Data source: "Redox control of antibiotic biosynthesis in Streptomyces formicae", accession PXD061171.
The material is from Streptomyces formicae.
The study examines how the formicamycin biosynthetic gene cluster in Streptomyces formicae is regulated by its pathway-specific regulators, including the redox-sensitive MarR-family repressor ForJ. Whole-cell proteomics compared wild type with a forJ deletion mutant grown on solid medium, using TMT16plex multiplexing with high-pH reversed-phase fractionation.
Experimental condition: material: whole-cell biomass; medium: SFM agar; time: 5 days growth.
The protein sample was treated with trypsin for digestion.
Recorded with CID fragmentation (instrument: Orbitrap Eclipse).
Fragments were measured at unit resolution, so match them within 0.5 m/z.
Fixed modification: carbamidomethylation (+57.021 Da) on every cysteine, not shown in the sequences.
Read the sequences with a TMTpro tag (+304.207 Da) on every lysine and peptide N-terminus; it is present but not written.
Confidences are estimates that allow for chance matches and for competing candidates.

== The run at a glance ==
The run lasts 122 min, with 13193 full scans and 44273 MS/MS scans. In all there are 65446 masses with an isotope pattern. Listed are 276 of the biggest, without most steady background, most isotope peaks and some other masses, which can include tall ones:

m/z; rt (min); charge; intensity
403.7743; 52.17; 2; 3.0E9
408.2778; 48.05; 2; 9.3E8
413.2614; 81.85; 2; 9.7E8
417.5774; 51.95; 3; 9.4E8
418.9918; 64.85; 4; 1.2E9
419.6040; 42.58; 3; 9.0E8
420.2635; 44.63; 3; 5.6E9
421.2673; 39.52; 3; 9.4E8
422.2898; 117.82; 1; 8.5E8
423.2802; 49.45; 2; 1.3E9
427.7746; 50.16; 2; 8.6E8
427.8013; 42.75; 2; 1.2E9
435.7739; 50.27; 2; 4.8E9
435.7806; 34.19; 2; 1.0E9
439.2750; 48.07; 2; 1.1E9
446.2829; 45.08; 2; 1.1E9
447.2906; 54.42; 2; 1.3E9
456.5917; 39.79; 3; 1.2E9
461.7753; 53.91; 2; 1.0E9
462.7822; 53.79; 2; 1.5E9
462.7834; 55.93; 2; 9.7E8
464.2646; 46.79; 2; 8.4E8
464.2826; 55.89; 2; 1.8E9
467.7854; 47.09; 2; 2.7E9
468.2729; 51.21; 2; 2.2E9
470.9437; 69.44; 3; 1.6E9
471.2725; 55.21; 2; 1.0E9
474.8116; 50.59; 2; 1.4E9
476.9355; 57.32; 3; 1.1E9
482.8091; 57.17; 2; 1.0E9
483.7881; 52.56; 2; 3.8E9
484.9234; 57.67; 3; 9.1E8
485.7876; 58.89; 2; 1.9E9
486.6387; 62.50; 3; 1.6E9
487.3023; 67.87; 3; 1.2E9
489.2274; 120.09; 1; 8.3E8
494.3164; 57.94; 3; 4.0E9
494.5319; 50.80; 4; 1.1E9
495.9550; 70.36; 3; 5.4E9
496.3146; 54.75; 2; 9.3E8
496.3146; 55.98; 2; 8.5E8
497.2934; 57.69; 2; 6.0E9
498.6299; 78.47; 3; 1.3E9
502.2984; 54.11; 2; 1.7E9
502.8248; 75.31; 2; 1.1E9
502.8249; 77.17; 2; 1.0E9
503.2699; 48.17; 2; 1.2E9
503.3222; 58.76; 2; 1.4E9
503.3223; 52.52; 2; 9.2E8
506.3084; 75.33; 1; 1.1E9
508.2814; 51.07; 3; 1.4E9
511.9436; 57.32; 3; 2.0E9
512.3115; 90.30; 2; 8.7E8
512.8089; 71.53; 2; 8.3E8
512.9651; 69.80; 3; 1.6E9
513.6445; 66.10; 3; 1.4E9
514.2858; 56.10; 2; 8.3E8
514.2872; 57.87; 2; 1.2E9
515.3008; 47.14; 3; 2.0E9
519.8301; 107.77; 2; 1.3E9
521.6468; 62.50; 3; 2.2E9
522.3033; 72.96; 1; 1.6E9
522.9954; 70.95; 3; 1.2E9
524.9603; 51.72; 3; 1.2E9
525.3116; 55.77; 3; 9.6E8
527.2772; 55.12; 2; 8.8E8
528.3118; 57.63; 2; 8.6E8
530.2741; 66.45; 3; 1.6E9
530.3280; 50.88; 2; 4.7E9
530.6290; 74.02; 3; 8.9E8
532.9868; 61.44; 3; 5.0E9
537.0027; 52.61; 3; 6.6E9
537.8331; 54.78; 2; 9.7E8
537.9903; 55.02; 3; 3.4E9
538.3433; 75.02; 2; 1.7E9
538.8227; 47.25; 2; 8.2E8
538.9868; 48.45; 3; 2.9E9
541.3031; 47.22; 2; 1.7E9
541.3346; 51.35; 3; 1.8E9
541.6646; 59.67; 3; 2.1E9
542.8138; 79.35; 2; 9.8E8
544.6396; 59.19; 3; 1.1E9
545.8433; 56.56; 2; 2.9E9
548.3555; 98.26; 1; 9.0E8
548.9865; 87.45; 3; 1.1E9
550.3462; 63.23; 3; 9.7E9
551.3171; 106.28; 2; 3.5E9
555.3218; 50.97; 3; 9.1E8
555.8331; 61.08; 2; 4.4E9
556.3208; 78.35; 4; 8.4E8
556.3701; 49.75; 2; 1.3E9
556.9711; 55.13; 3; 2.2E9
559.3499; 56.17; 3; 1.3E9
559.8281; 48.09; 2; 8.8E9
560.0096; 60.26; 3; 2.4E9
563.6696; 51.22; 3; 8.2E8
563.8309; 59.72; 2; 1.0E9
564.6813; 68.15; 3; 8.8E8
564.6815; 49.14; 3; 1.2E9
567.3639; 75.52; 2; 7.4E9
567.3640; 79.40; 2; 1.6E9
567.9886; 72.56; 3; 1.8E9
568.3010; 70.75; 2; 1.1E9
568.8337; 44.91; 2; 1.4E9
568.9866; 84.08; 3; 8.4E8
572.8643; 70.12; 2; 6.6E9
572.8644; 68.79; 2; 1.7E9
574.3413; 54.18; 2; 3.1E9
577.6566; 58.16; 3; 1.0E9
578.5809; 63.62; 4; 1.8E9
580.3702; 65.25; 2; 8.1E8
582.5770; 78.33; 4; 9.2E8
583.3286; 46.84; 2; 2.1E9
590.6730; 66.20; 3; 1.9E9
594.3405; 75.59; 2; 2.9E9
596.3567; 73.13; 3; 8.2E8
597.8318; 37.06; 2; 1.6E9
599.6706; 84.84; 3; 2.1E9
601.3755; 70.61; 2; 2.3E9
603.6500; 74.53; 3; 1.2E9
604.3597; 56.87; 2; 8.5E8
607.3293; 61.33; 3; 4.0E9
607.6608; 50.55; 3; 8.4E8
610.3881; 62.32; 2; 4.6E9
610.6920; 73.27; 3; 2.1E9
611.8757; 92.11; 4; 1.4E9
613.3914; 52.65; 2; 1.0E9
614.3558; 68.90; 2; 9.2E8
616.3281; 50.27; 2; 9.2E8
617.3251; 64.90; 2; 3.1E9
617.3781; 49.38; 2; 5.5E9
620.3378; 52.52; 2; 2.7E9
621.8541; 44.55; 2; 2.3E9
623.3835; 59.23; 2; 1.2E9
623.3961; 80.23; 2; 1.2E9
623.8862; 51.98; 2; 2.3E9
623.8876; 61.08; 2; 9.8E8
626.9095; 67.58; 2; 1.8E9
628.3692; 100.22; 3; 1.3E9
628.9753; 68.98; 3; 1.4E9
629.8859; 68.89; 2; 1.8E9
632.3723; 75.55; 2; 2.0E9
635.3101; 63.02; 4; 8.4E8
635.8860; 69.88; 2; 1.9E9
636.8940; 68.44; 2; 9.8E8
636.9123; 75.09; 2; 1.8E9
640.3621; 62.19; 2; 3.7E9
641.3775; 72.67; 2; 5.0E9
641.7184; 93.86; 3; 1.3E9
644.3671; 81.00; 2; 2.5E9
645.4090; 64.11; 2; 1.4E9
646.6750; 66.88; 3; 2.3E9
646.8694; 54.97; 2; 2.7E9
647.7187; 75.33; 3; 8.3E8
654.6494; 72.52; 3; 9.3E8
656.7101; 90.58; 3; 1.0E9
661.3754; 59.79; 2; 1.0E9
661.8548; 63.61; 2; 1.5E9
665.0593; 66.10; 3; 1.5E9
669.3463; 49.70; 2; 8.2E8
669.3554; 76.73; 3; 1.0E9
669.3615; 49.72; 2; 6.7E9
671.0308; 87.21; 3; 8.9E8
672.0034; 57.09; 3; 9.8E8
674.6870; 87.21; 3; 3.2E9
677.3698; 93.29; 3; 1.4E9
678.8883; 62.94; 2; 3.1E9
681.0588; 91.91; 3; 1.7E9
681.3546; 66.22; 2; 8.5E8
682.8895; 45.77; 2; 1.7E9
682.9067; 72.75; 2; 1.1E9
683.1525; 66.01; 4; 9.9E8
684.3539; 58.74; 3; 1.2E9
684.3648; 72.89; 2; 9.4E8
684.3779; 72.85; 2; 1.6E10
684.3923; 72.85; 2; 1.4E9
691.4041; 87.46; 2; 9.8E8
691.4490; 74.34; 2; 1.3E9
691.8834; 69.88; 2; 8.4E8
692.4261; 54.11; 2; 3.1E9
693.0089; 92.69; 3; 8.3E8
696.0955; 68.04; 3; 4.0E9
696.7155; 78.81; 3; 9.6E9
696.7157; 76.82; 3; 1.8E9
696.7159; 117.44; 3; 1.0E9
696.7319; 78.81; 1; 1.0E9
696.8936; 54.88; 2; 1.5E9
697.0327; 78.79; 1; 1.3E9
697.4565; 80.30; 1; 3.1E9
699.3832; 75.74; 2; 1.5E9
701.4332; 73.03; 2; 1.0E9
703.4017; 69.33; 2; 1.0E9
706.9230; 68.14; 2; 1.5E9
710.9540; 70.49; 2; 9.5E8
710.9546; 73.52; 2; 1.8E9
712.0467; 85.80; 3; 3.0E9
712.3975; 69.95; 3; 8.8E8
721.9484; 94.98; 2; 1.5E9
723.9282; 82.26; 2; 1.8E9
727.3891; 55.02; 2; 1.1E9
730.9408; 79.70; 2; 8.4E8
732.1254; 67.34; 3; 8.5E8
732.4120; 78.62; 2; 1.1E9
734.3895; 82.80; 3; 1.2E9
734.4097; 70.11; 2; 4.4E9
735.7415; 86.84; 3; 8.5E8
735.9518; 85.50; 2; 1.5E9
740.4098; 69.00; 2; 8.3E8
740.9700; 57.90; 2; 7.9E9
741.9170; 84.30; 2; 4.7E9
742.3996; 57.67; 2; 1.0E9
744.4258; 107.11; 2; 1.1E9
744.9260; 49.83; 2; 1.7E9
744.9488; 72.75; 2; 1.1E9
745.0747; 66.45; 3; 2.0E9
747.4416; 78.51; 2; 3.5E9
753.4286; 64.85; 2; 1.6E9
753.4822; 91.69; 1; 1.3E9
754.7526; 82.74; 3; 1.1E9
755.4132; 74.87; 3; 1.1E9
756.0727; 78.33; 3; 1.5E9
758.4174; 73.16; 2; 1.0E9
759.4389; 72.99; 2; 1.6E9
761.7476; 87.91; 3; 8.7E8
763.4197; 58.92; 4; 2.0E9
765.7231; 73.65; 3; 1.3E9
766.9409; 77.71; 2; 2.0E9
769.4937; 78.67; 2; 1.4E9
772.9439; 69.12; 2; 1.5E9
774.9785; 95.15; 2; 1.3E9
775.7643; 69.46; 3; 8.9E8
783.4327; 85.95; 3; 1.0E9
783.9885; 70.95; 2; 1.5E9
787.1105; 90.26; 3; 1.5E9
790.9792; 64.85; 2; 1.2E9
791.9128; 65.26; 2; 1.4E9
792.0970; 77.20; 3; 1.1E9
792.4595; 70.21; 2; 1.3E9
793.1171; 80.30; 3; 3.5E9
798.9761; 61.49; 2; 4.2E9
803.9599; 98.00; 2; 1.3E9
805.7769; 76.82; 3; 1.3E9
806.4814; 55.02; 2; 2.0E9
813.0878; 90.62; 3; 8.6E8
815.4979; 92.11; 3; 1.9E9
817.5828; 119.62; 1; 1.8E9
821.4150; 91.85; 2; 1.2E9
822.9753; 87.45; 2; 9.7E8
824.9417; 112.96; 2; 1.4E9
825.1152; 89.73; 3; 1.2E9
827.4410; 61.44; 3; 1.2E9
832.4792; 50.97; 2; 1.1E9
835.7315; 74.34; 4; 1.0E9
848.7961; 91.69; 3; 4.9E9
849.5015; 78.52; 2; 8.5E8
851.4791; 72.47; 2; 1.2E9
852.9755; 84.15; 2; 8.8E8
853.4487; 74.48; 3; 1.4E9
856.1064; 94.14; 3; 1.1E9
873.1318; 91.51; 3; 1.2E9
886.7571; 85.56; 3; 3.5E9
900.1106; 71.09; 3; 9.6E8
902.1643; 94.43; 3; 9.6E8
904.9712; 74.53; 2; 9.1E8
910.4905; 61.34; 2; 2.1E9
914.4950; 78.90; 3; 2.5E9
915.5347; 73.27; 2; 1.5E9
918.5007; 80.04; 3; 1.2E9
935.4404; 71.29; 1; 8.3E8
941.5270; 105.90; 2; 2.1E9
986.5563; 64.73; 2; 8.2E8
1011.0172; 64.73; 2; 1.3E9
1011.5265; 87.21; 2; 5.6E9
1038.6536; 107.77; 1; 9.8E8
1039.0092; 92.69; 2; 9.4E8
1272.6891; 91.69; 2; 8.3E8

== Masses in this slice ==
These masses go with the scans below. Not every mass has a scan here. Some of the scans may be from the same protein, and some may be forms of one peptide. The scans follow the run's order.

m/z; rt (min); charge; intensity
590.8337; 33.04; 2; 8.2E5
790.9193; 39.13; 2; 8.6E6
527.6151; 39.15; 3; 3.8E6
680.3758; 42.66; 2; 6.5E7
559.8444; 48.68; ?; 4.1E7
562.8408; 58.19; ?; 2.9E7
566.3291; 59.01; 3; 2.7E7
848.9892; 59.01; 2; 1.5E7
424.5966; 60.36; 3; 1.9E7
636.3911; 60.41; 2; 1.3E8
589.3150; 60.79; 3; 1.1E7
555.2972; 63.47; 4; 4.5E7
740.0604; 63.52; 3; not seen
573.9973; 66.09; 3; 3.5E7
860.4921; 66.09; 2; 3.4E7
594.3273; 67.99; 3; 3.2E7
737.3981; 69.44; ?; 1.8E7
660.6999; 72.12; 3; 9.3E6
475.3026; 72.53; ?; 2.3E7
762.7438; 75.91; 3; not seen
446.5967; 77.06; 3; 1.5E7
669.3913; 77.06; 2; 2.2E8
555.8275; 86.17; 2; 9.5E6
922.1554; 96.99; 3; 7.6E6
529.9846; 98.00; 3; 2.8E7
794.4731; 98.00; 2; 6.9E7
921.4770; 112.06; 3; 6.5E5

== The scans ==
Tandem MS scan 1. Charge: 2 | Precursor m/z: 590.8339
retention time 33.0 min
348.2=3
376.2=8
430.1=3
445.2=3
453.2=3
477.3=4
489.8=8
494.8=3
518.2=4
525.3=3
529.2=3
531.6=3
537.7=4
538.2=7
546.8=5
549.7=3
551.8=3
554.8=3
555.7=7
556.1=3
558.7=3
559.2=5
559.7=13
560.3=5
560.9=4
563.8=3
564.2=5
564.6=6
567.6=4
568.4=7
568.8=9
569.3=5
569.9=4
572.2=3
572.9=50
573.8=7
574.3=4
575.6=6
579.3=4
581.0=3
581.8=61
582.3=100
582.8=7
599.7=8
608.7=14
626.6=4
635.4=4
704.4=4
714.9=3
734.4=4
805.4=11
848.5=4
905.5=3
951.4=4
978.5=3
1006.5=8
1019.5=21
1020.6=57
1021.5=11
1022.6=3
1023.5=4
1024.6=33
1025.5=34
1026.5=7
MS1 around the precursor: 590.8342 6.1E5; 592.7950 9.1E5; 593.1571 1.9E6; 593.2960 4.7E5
Sequence: ATASVNGTR, probable
From: Dehydrogenases with different specificities (Related to short-chain alcohol dehydrogenases) (KY5_0485c, A0A291Q1V3)
Peak assignments:
a1 348.2
b1 376.2
b2 477.3
precursor-H2O++ 582.3
b4 635.4
y7 704.4
b5 734.4
y8 805.4
b6 848.5
b7 905.5
b8 1006.5

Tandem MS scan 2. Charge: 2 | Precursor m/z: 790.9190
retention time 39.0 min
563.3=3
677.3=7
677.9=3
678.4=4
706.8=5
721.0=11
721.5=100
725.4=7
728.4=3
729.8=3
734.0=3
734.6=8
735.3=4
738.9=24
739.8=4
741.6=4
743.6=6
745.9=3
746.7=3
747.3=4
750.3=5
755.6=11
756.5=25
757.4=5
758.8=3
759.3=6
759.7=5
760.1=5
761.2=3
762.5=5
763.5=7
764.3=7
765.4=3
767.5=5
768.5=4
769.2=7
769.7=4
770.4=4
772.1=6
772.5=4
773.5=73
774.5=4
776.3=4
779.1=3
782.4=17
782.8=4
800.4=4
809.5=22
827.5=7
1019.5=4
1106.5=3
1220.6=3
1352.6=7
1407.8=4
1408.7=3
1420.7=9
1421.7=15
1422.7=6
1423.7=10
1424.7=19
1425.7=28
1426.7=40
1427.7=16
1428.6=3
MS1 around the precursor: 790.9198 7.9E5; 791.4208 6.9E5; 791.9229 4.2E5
Sequence: GGGSGGIGATSSNVR, probable
From: Cys-tRNA(Pro) deacylase YbaK (KY5_6389, A0A291QIQ3)
Peak assignments:
b4 563.3
b6 677.3
b7-H2O 772.5
b10 1019.5
b11 1106.5

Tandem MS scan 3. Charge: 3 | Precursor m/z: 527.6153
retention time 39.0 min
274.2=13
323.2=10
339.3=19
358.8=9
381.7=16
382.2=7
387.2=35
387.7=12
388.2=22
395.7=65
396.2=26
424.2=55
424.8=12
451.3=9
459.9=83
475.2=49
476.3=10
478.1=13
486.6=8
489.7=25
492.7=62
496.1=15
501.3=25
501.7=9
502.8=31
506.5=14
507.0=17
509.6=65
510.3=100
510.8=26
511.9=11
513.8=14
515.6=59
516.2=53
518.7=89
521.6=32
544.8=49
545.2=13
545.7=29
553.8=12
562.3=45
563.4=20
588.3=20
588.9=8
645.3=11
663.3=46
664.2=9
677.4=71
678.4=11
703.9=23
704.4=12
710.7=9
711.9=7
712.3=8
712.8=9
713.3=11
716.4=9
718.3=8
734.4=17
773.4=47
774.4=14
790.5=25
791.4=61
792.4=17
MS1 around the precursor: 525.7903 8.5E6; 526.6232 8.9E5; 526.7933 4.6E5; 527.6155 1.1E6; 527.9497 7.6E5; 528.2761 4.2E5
Sequence: GGGSGGIGATSSNVR, confident
From: Cys-tRNA(Pro) deacylase YbaK (KY5_6389, A0A291QIQ3)
Peak assignments:
y2 274.2
y3 388.2
b7++ 395.7
b8++ 424.2
b9++ 459.9
y4 475.2
y11++ 509.6
precursor-H2O+++ 521.6
y5 562.3
y5 M+1 563.4
y6-H2O or b13-H2O++ 645.3
y6 663.3
y6 M+1 664.2
b6 677.4
b6 M+1 678.4
b14++ 703.9
y7 734.4
b7 790.5
y8 791.4
y8 M+1 792.4

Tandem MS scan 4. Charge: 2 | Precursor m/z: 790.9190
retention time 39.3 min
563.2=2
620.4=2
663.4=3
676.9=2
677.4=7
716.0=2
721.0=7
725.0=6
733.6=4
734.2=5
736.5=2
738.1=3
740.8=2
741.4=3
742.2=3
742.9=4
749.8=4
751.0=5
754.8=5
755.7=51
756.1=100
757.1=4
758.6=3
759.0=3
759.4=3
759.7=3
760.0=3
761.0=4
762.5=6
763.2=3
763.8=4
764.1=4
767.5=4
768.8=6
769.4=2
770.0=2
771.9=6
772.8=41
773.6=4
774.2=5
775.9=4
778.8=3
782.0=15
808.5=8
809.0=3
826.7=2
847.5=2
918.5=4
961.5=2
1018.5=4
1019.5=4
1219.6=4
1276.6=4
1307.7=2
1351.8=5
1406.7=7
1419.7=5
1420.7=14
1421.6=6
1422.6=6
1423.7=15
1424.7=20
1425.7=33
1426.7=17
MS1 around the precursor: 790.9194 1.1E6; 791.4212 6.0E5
Sequence: GGGSGGIGATSSNVR, confident
From: Cys-tRNA(Pro) deacylase YbaK (KY5_6389, A0A291QIQ3)
Peak assignments:
b4 563.2
b5 620.4
y6 663.4
b6 677.4
precursor-H2O++ 782.0
b8 847.5
b9 918.5
y10 961.5
y11 1018.5
y14 1219.6
b13 1307.7
b14 1406.7

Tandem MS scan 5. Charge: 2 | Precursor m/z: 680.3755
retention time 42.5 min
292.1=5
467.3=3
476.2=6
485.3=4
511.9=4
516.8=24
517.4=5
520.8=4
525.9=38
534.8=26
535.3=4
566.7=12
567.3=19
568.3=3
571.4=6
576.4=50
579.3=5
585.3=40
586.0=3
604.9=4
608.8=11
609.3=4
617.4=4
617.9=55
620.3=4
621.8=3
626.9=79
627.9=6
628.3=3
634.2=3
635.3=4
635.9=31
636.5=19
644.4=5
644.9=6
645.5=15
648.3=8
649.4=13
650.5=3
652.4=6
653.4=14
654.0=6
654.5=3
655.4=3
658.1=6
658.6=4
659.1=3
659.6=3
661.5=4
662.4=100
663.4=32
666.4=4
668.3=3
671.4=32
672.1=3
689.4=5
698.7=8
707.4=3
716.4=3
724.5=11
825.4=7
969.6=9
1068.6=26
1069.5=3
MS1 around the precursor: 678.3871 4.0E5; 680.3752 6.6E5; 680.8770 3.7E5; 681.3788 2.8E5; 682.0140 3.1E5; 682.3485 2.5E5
Sequence: unassigned

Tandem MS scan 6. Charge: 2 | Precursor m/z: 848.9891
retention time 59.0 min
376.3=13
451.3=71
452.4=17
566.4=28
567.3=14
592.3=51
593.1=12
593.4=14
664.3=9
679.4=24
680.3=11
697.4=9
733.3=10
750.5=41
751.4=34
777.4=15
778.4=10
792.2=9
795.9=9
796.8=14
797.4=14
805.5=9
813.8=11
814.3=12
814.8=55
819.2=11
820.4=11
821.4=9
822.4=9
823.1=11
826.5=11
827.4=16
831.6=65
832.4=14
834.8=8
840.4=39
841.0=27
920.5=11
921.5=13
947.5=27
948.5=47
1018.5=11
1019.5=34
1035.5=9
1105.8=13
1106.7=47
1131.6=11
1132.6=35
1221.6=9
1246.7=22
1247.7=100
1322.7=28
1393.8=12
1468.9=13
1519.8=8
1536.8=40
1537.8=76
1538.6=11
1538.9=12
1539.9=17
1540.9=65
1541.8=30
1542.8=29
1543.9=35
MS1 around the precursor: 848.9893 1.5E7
Sequence: ATDANAVALDK, confident
From: Ferric iron ABC transporter, iron-binding protein (KY5_2996c, A0A291Q9A5)
Peak assignments:
b1 376.3
y1 451.3
y1 M+1 452.4
y2 566.4
y2 M+1 567.3
b3 592.3
y3 679.4
y3 M+1 680.3
y4-NH3 733.3
y4 750.5
b5 777.4
precursor-H2O++ 840.4
y6 920.5
b7 947.5
b8 1018.5
b9 1131.6
b10 1246.7

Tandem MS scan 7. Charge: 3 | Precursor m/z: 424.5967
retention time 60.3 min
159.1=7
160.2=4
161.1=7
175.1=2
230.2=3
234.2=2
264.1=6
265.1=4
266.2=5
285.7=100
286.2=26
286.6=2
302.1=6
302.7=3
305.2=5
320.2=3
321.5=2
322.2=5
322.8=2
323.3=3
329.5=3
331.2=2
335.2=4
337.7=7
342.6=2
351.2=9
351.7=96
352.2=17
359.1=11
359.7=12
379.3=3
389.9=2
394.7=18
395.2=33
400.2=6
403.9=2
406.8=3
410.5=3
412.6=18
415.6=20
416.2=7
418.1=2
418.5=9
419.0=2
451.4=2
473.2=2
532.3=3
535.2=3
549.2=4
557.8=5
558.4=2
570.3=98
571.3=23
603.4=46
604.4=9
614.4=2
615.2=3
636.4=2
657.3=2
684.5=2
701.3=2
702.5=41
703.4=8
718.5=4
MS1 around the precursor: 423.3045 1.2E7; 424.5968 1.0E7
Sequence: VAGAVPGLQR, confident
From: Carbon monoxide oxidation accessory protein CoxG (KY5_4251, A0A291QC30)
Peak assignments:
y1 175.1
y5++ 285.7
b5++ 351.7
y3 416.2
y4 473.2
b3 532.3
y5 570.3
y5 M+1 571.3
b4 603.4
b4 M+1 604.4
b5 702.5
b5 M+1 703.4

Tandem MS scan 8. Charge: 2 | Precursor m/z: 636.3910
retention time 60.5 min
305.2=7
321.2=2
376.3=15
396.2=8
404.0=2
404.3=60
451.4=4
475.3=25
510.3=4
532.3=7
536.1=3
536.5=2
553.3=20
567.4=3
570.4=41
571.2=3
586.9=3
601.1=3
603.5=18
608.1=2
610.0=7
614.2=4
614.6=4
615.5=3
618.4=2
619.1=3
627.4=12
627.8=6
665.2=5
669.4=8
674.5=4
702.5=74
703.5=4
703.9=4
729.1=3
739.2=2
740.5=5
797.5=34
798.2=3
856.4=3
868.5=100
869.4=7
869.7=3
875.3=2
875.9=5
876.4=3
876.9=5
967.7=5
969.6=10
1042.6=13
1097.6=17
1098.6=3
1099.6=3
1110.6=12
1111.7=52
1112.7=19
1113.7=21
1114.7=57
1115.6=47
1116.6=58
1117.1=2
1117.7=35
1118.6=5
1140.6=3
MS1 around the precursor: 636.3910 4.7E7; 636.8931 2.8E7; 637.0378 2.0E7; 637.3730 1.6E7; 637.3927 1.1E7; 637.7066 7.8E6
The same neutral mass as scan 7, at another charge and at about the same time. The peaks in common include that scan's b3, b4, b5 and y5.
Sequence: VAGAVPGLQR, confident
From: Carbon monoxide oxidation accessory protein CoxG (KY5_4251, A0A291QC30)
Peak assignments:
a1 376.3
b1 404.3
b2 475.3
b3 532.3
y5-NH3 553.3
y5 570.4
y5 M+1 571.2
b4 603.5
precursor-H2O++ 627.4
y6 669.4
b5 702.5
b5 M+1 703.5
y7 740.5
y8 797.5
y9 868.5
y9 M+1 869.4
b8 969.6
b9 1097.6
b9 M+1 1098.6

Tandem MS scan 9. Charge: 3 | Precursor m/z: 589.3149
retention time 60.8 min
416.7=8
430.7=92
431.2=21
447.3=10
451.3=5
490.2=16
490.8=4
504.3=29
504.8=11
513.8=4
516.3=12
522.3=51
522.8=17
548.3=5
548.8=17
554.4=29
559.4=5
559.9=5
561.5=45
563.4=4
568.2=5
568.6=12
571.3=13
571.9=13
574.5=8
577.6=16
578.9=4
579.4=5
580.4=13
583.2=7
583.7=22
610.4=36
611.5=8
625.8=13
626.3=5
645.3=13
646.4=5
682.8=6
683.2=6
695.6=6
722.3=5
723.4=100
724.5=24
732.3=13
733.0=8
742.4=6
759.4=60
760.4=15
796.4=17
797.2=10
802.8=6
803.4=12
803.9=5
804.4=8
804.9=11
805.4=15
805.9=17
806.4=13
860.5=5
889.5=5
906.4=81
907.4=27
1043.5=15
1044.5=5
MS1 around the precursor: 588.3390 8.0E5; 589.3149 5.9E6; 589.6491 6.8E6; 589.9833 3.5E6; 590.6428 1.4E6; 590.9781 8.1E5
Sequence: AAYLHFNENVQR, confident
From: GH18 domain-containing protein (KY5_6635, A0A291QJM9)
Peak assignments:
b5++ 430.7
b2 447.3
b6++ 504.3
y4 516.3
y8++ 522.3
b7++ 561.5
y9++ 578.9
b3 610.4
b3 M+1 611.5
b8++ 625.8
y5 645.3
y5 M+1 646.4
b9++ 682.8
b4 723.4
b4 M+1 724.5
b10++ 732.3
y6-NH3 742.4
y6 759.4
y6 M+1 760.4
b11++ 796.4
b5 860.5
y7-NH3 889.5
y7 906.4
y7 M+1 907.4
y8 1043.5
y8 M+1 1044.5

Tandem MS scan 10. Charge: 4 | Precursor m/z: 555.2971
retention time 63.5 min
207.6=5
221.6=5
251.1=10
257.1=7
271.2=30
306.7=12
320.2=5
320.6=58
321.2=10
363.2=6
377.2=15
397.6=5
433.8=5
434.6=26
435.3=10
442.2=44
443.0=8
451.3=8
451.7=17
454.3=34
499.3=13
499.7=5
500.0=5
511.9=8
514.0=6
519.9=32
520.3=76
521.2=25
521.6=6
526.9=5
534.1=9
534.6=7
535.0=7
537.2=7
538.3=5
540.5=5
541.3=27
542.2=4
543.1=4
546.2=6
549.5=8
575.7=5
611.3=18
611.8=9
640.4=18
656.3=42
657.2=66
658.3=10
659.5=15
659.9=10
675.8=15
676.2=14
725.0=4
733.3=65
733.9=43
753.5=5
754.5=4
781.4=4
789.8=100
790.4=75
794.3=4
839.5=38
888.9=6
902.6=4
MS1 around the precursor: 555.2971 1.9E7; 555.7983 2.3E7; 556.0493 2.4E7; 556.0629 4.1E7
Sequence: HVVIDEAQDLHPAQWR, confident
From: DNA 3'-5' helicase (KY5_6030c, A0A291QHL9)
Peak assignments:
b2++ 271.2
b3++ 320.6
b4++ 377.2
b5++ 434.6
b1 442.2
b1 M+1 443.0
y7++ 454.3
b6++ 499.3
y8++ 511.9
b2 541.3
y9++ 575.7
y10++ 611.3
b3 640.4
b9++ 656.3
y5 657.2
y5 M+1 658.3
y11++ 675.8
y12++ 733.3
b4 753.5
y13++ 789.8
y6 794.3
y14++ 839.5
y15++ 888.9

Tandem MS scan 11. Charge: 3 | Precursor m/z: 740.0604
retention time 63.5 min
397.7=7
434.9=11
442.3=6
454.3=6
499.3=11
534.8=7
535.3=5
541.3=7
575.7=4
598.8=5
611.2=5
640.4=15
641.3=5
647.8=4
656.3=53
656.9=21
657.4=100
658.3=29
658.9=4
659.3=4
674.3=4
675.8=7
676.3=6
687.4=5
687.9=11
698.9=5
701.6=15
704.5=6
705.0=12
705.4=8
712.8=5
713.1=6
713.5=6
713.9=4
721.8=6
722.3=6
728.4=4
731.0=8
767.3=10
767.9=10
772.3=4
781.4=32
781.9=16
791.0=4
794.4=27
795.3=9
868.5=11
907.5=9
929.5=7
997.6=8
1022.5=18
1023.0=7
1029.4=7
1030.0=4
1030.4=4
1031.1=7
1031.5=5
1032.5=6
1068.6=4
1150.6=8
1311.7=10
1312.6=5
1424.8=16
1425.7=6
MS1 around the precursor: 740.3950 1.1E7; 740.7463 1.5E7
The same neutral mass as scan 10, in a different charge state and at about the same time. Recurring here: that scan's b5++, b6++, b9++, y5, y6, y7++, y10++ and y11++.
Sequence: HVVIDEAQDLHPAQWR, confident
From: DNA 3'-5' helicase (KY5_6030c, A0A291QHL9)
Peak assignments:
y6++ 397.7
b5++ 434.9
b1 442.3
y7++ 454.3
b6++ 499.3
b7++ 534.8
b2 541.3
b8++ 598.8
y10++ 611.2
b3 640.4
b3 M+1 641.3
b9++ 656.3
y5 657.4
y5 M+1 658.3
y11++ 675.8
b10++ 712.8
b11++ 781.4
y6 794.4
y6 M+1 795.3
b5 868.5
y7 907.5
b14++ 929.5
b6 997.6
y8 or b15++ 1022.5
b7 1068.6
y9 1150.6
b9 1311.7
b9 M+1 1312.6
b10 1424.8
b10 M+1 1425.7

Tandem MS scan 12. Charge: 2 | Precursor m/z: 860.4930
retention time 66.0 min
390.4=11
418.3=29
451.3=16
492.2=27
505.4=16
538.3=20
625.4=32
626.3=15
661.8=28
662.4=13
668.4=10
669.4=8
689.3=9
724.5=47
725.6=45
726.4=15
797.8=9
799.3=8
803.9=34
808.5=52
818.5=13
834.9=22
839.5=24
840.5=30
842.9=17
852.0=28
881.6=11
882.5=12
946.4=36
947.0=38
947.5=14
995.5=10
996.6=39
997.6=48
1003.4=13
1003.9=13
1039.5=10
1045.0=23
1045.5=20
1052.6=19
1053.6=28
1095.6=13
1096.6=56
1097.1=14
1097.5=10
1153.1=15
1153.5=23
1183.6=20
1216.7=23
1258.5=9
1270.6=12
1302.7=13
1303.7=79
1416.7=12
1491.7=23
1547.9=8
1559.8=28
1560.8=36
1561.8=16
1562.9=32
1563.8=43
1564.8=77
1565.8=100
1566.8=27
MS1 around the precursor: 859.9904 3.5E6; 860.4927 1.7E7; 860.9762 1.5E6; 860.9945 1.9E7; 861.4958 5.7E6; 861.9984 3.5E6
Sequence: LSYGGVDVSSK, confident
From: GH18 domain-containing protein (KY5_6635, A0A291QJM9)
Peak assignments:
a1 390.4
b1 418.3
y1 451.3
b2 505.4
y2 538.3
y3 625.4
y3 M+1 626.3
b3 668.4
y4 724.5
y5 839.5
b6 881.6
y7 995.5
b7 996.6
y8 1052.6
b8 1095.6
y10 1302.7

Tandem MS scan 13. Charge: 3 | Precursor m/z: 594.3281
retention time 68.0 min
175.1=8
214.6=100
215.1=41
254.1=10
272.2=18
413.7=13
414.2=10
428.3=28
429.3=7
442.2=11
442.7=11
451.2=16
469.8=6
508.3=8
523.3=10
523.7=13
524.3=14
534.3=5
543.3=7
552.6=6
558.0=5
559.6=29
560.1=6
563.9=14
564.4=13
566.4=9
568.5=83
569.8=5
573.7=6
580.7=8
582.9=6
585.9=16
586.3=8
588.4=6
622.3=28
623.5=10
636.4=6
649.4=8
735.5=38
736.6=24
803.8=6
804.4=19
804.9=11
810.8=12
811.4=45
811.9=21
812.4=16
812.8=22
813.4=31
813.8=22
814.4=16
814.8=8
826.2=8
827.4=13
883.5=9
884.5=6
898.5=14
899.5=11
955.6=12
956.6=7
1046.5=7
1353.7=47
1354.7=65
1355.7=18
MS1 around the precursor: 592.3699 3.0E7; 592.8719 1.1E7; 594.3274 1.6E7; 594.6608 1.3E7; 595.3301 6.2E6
Sequence: AFVIYGPGEDPRR, confident
From: UDP-glucose 4-epimerase (KY5_0698, A0A291Q2K6)
Peak assignments:
y1 175.1
y3++ 214.6
y4++ 272.2
y7++ 413.7
y3 428.3
y3 M+1 429.3
y8++ 442.2
b2 523.3
y9++ 523.7
y4 543.3
y10++ 580.7
precursor-H2O+++ 588.4
b3 622.3
b3 M+1 623.5
b4 735.5
b4 M+1 736.6
b12++ 803.8
y8 883.5
y8 M+1 884.5
b5 898.5
b6 955.6
b6 M+1 956.6
y9 1046.5
b10 1353.7

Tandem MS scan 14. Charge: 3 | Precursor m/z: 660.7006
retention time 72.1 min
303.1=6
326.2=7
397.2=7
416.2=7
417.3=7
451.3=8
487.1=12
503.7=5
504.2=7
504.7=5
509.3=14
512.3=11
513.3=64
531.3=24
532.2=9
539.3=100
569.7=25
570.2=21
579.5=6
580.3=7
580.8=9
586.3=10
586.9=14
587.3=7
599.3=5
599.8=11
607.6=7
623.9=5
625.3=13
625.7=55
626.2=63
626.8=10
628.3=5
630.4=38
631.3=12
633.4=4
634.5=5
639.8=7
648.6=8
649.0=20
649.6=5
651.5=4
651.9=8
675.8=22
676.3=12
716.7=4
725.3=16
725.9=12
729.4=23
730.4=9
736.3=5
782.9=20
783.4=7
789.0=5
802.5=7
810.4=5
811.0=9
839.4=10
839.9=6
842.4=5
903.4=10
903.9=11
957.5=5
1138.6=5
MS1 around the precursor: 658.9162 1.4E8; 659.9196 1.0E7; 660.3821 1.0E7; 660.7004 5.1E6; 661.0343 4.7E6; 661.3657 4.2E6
Sequence: unassigned

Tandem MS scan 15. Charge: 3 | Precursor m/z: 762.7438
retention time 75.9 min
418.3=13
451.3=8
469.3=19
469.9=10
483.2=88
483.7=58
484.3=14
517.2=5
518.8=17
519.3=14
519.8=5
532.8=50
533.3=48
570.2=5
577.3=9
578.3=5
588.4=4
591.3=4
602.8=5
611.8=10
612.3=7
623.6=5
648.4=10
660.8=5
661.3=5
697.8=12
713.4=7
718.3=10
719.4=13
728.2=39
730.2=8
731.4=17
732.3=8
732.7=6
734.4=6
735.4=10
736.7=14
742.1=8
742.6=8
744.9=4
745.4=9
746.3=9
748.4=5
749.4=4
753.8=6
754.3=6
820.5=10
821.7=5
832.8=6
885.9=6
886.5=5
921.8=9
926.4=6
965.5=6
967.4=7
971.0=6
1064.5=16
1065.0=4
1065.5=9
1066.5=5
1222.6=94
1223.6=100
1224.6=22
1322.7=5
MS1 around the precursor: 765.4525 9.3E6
Sequence: LPESPHVPSAFTGATPAFR, confident
From: UDP-glucose 4-epimerase (KY5_0698, A0A291Q2K6)
Peak assignments:
b1 418.3
b6++ 483.2
y15+++ 519.3
b7++ 532.8
y5 591.3
y12-H2O++ 602.8
y12++ 611.8
y13++ 661.3
b4-H2O 713.4
y7 719.4
b4 731.4
b4 M+1 732.3
y8 820.5
y17++ 886.5
b6 965.5
y9 967.4
b7 1064.5
y12 1222.6

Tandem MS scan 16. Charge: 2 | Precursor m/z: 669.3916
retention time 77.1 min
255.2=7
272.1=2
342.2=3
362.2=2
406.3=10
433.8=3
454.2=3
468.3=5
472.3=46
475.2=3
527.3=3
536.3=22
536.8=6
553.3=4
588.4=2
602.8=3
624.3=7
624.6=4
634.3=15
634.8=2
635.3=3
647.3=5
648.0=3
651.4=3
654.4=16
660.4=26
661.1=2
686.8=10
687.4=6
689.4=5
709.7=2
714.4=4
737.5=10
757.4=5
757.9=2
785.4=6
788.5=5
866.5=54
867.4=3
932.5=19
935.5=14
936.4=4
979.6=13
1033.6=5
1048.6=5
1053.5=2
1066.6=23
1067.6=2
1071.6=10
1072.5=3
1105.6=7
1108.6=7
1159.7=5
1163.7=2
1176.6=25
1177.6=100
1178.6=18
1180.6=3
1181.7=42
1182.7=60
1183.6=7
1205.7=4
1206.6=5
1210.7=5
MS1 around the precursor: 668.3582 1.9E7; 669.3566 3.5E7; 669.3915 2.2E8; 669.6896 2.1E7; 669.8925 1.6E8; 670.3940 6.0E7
Sequence: TFALELSPR, confident
From: Dehydrogenases with different specificities (Related to short-chain alcohol dehydrogenases) (KY5_0485c, A0A291Q1V3)
Peak assignments:
y2-NH3 255.2
y2 272.1
y3-NH3 342.2
b1 406.3
y4-H2O 454.2
y4 472.3
b2-NH3 536.3
b2 553.3
b3 624.3
precursor-H2O++ 660.4
y6 714.4
b4 737.5
y7 785.4
b5 866.5
b5 M+1 867.4
y8 932.5
b6 979.6
b7-H2O 1048.6
b7 1066.6
b7 M+1 1067.6
b8 1163.7

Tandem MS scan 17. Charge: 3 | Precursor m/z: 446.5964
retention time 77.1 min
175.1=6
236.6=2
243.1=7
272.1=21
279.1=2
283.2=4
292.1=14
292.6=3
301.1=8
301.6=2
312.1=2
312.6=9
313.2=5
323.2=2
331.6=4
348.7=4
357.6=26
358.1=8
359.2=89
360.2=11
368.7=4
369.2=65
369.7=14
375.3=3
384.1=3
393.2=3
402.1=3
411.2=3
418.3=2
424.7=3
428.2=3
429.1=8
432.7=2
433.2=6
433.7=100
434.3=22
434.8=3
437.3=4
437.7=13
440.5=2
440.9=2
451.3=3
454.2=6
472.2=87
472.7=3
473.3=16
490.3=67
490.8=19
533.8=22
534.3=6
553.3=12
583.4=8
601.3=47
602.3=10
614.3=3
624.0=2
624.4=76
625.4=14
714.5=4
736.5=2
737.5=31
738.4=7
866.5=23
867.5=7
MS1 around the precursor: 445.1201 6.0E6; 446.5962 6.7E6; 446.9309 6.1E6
Same neutral mass as scan 16, in a different charge state and at about the same time. The peaks in common include scan 16's b2, b3, b4, b5, y2, y4 and y6.
Sequence: TFALELSPR, confident
From: Dehydrogenases with different specificities (Related to short-chain alcohol dehydrogenases) (KY5_0485c, A0A291Q1V3)
Peak assignments:
y1 175.1
y4++ 236.6
y2 272.1
y5-H2O++ 292.1
y5++ 301.1
b3++ 312.6
y6++ 357.6
y3 359.2
y3 M+1 360.2
b4++ 369.2
y7++ 393.2
b5++ 433.7
y4-H2O 454.2
y4 472.2
b6++ 490.3
b7++ 533.8
b2 553.3
y5 601.3
y5 M+1 602.3
b3 624.4
b3 M+1 625.4
y6 714.5
b4 737.5
b4 M+1 738.4
b5 866.5
b5 M+1 867.5

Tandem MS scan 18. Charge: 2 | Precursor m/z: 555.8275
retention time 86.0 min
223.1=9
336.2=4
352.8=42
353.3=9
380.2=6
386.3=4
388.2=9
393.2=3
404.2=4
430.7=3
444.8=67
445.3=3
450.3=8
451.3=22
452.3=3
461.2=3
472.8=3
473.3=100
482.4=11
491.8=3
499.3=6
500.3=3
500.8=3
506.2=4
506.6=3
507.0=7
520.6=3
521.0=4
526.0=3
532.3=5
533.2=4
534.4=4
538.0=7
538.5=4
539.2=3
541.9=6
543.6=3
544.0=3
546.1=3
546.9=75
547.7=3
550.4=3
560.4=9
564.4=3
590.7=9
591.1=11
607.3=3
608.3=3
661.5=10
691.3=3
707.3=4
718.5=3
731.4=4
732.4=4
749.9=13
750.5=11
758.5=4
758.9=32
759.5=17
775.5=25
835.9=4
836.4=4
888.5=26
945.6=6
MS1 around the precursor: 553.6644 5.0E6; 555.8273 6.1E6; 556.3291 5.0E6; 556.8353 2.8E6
Sequence: VGVTGGLGF, confident
From: UDP-glucose 4-epimerase (KY5_0698, A0A291Q2K6)
Peak assignments:
y2 223.1
y3 336.2
y4 393.2
b1 404.2
y5 450.3
precursor-H2O++ 546.9
b3 560.4
b4 661.5
b5 718.5
b6 775.5
b7 888.5
b8 945.6

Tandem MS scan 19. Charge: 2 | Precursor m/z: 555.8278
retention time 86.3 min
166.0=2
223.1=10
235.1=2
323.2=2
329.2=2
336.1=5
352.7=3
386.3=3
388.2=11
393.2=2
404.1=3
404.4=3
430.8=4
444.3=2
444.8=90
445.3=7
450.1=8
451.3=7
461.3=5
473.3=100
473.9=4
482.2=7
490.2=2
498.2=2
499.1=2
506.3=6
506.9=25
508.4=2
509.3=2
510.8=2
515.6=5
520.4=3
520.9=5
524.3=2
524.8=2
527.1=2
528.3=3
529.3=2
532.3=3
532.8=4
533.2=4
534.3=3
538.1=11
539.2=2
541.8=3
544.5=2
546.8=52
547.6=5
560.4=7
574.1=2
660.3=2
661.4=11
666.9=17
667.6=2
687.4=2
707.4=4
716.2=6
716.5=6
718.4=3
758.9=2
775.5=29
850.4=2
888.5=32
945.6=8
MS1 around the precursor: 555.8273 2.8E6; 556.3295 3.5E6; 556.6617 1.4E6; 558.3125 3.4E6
Same precursor as scan 18 and at about the same time. Recurring here: that scan's b5, b6, b7, b8, y2, y3, y4 and y5.
Sequence: VGVTGGLGF, confident
From: UDP-glucose 4-epimerase (KY5_0698, A0A291Q2K6)
Peak assignments:
y1 166.0
y2 223.1
y3 336.1
y4 393.2
y5 450.1
b2 461.3
a3 532.3
y6-H2O 533.2
precursor-H2O++ 546.8
b3 560.4
b4 661.4
y8 707.4
b5 718.4
b6 775.5
b7 888.5
b8 945.6

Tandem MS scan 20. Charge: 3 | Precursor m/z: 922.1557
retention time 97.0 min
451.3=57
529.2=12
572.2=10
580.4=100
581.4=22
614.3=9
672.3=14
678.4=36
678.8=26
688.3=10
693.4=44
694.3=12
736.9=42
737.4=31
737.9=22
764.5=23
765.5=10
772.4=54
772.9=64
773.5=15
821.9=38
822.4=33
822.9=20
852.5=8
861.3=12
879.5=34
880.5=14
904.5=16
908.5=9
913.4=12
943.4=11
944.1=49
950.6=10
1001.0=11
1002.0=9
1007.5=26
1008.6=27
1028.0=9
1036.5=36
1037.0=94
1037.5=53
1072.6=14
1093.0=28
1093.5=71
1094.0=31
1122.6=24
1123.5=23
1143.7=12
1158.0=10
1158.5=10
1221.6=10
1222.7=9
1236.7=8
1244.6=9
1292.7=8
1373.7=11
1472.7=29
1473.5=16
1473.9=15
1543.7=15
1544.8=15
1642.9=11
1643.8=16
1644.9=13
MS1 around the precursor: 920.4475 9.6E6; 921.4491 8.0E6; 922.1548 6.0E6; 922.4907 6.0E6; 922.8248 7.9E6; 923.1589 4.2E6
Sequence: SLAFEGYATEVAVDGADALEK, confident
From: Two-component system response regulator (KY5_3797, A0A291QBI1)
Peak assignments:
y1 451.3
y2 580.4
y2 M+1 581.4
b10-H2O++ 678.4
y3 693.4
y3 M+1 694.3
b11++ 736.9
y4 764.5
y4 M+1 765.5
b12++ 772.4
b13++ 821.9
b5 852.5
y5 879.5
y5 M+1 880.5
b15++ 908.5
b16++ 943.4
y6 950.6
b17++ 1001.0
y7 1007.5
b18++ 1037.0
b7 1072.6
b19++ 1093.5
y8 1122.6
b8 1143.7
y9 1221.6
y9 M+1 1222.7
b9 1244.6
y10 1292.7
b10 1373.7
b11 1472.7
b11 M+1 1473.5
b12 1543.7
b12 M+1 1544.8
b13 1642.9

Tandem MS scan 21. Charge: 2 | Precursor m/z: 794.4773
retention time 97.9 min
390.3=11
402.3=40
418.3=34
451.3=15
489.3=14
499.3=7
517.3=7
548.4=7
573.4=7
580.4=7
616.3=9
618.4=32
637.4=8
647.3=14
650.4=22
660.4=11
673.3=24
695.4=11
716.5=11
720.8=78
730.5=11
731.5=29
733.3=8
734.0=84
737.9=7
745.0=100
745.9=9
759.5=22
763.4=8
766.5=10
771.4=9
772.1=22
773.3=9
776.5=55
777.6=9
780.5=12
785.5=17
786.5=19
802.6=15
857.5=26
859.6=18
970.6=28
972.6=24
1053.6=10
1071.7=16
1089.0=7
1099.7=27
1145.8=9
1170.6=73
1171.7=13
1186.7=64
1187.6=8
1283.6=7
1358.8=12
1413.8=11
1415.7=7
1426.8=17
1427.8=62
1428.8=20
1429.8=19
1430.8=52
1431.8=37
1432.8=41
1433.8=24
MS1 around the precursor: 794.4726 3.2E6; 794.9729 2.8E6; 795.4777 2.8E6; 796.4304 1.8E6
Sequence: LAELAGLVDQVR, probable
From: DNA 3'-5' helicase (KY5_6030c, A0A291QHL9)
Peak assignments:
a1 390.3
y3 402.3
b1 418.3
b2 489.3
y4-H2O 499.3
y4 517.3
y5 616.3
b3 618.4
b4 731.5
precursor-H2O++ 785.5
y7 786.5
b5 802.6
y8 857.5
b6 859.6
y9 970.6
b7 972.6
b8 1071.7
y10 1099.7
y11 1170.6
y11 M+1 1171.7
b9 1186.7
b9 M+1 1187.6
b11 1413.8

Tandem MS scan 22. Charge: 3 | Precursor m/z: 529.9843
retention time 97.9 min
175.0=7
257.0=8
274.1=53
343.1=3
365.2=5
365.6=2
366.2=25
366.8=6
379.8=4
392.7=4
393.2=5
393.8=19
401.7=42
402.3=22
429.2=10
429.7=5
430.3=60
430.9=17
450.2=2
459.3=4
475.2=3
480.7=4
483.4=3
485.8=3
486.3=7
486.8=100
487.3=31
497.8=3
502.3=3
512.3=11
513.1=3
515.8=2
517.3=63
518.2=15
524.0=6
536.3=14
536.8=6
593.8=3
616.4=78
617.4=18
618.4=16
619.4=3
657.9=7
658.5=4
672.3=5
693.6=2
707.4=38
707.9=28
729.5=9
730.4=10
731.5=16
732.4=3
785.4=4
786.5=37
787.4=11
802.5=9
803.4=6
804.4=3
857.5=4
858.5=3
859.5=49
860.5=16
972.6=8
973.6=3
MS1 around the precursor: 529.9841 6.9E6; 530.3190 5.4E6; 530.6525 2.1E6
The same neutral mass as scan 21, at another charge and at about the same time. Recurring here: that scan's b5, b6, b7, y3, y4, y5, y7 and y8.
Sequence: LAELAGLVDQVR, confident
From: DNA 3'-5' helicase (KY5_6030c, A0A291QHL9)
Peak assignments:
y1 175.0
y2 274.1
y6++ 365.2
y7++ 393.8
y3 402.3
y8++ 429.2
b6++ 430.3
y9++ 485.8
b7++ 486.8
y4 517.3
y4 M+1 518.2
b8++ 536.3
y5 616.4
y5 M+1 617.4
b10++ 657.9
b11++ 707.4
y6 729.5
b4 731.5
b4 M+1 732.4
y7 786.5
y7 M+1 787.4
b5 802.5
b5 M+1 803.4
y8 857.5
b6 859.5
b6 M+1 860.5
b7 972.6
b7 M+1 973.6

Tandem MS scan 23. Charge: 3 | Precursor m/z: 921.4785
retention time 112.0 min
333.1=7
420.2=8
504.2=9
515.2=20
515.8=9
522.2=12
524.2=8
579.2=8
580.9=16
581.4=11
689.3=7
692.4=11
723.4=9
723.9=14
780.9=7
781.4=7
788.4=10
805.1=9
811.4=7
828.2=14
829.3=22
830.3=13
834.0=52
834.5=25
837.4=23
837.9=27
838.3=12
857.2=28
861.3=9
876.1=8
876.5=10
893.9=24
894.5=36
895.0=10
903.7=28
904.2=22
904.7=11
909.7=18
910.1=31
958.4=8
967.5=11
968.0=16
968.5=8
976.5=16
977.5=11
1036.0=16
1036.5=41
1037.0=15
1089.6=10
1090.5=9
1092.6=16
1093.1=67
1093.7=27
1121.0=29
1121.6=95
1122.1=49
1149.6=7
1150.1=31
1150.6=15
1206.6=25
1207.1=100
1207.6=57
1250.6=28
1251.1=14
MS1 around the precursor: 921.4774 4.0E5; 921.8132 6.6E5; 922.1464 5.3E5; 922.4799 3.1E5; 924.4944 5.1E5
Sequence: DPATVTSALGDLDLLFHLGGNSSGT, confident
From: UDP-glucose 4-epimerase (KY5_0698, A0A291Q2K6)
Peak assignments:
y4-H2O 333.1
b1 420.2
y6-H2O 504.2
y6 522.2
y7 579.2
b4 689.3
y8 692.4
b12++ 723.9
b13++ 780.9
b5 788.4
y9-H2O 811.4
y9 829.3
y9 M+1 830.3
b14++ 837.4
y18++ or b15++ 893.9
b16++ 967.5
y10 or b7 976.5
b17++ 1036.5
y11 1089.6
b18++ 1093.1
b19++ 1121.6
b20++ 1150.1
b21++ 1207.1
b22++ 1250.6

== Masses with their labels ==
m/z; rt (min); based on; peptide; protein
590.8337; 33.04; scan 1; ATASVNGTR; Dehydrogenases with different specificities (Related to short-chain alcohol dehydrogenases) (A0A291Q1V3)
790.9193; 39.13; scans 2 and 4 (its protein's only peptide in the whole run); GGGSGGIGATSSNVR; Cys-tRNA(Pro) deacylase YbaK (A0A291QIQ3) (rests on one peptide)
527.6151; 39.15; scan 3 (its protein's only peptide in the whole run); GGGSGGIGATSSNVR; Cys-tRNA(Pro) deacylase YbaK (A0A291QIQ3) (rests on one peptide)
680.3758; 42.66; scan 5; no label; -
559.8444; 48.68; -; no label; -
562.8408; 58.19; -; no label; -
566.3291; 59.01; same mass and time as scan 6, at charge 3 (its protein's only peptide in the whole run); ATDANAVALDK; Ferric iron ABC transporter, iron-binding protein (A0A291Q9A5) (rests on one peptide)
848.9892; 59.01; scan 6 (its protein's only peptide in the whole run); ATDANAVALDK; Ferric iron ABC transporter, iron-binding protein (A0A291Q9A5) (rests on one peptide)
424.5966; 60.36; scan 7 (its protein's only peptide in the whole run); VAGAVPGLQR; Carbon monoxide oxidation accessory protein CoxG (A0A291QC30) (rests on one peptide)
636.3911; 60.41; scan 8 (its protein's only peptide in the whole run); VAGAVPGLQR; Carbon monoxide oxidation accessory protein CoxG (A0A291QC30) (rests on one peptide)
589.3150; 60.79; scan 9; AAYLHFNENVQR; GH18 domain-containing protein (A0A291QJM9)
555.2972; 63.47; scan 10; HVVIDEAQDLHPAQWR; DNA 3'-5' helicase (A0A291QHL9)
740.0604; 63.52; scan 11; HVVIDEAQDLHPAQWR; DNA 3'-5' helicase (A0A291QHL9)
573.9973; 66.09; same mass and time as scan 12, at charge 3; LSYGGVDVSSK; GH18 domain-containing protein (A0A291QJM9)
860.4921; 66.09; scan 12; LSYGGVDVSSK; GH18 domain-containing protein (A0A291QJM9)
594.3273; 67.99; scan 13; AFVIYGPGEDPRR; UDP-glucose 4-epimerase (A0A291Q2K6)
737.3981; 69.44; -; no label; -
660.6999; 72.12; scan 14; no label; -
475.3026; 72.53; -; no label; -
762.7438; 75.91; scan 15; LPESPHVPSAFTGATPAFR; UDP-glucose 4-epimerase (A0A291Q2K6)
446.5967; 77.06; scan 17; TFALELSPR; Dehydrogenases with different specificities (Related to short-chain alcohol dehydrogenases) (A0A291Q1V3)
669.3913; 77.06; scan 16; TFALELSPR; Dehydrogenases with different specificities (Related to short-chain alcohol dehydrogenases) (A0A291Q1V3)
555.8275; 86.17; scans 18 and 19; VGVTGGLGF; UDP-glucose 4-epimerase (A0A291Q2K6)
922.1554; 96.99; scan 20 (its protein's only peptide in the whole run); SLAFEGYATEVAVDGADALEK; Two-component system response regulator (A0A291QBI1) (rests on one peptide)
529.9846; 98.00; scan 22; LAELAGLVDQVR; DNA 3'-5' helicase (A0A291QHL9)
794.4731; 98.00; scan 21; LAELAGLVDQVR; DNA 3'-5' helicase (A0A291QHL9)
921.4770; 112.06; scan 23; DPATVTSALGDLDLLFHLGGNSSGT; UDP-glucose 4-epimerase (A0A291Q2K6)

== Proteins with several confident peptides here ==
- Scans 1, 16 and 17: 2 peptides of Dehydrogenases with different specificities (Related to short-chain alcohol dehydrogenases) (KY5_0485c, A0A291Q1V3). These scans cover residues 126-134 and 155-163 of its 249 residues.
- Scans 9 and 12: 2 peptides of GH18 domain-containing protein (KY5_6635, A0A291QJM9). These scans cover residues 92-103 and 213-223 of its 307 residues.
- Scans 10, 11, 21 and 22: 2 peptides of DNA 3'-5' helicase (KY5_6030c, A0A291QHL9). These scans cover residues 472-487 and 585-596 of its 727 residues.
- Scans 13, 15, 18, 19 and 23: 4 peptides of UDP-glucose 4-epimerase (KY5_0698, A0A291Q2K6). These scans cover residues 2-20, 22-30, 72-96 and 184-196 of its 340 residues.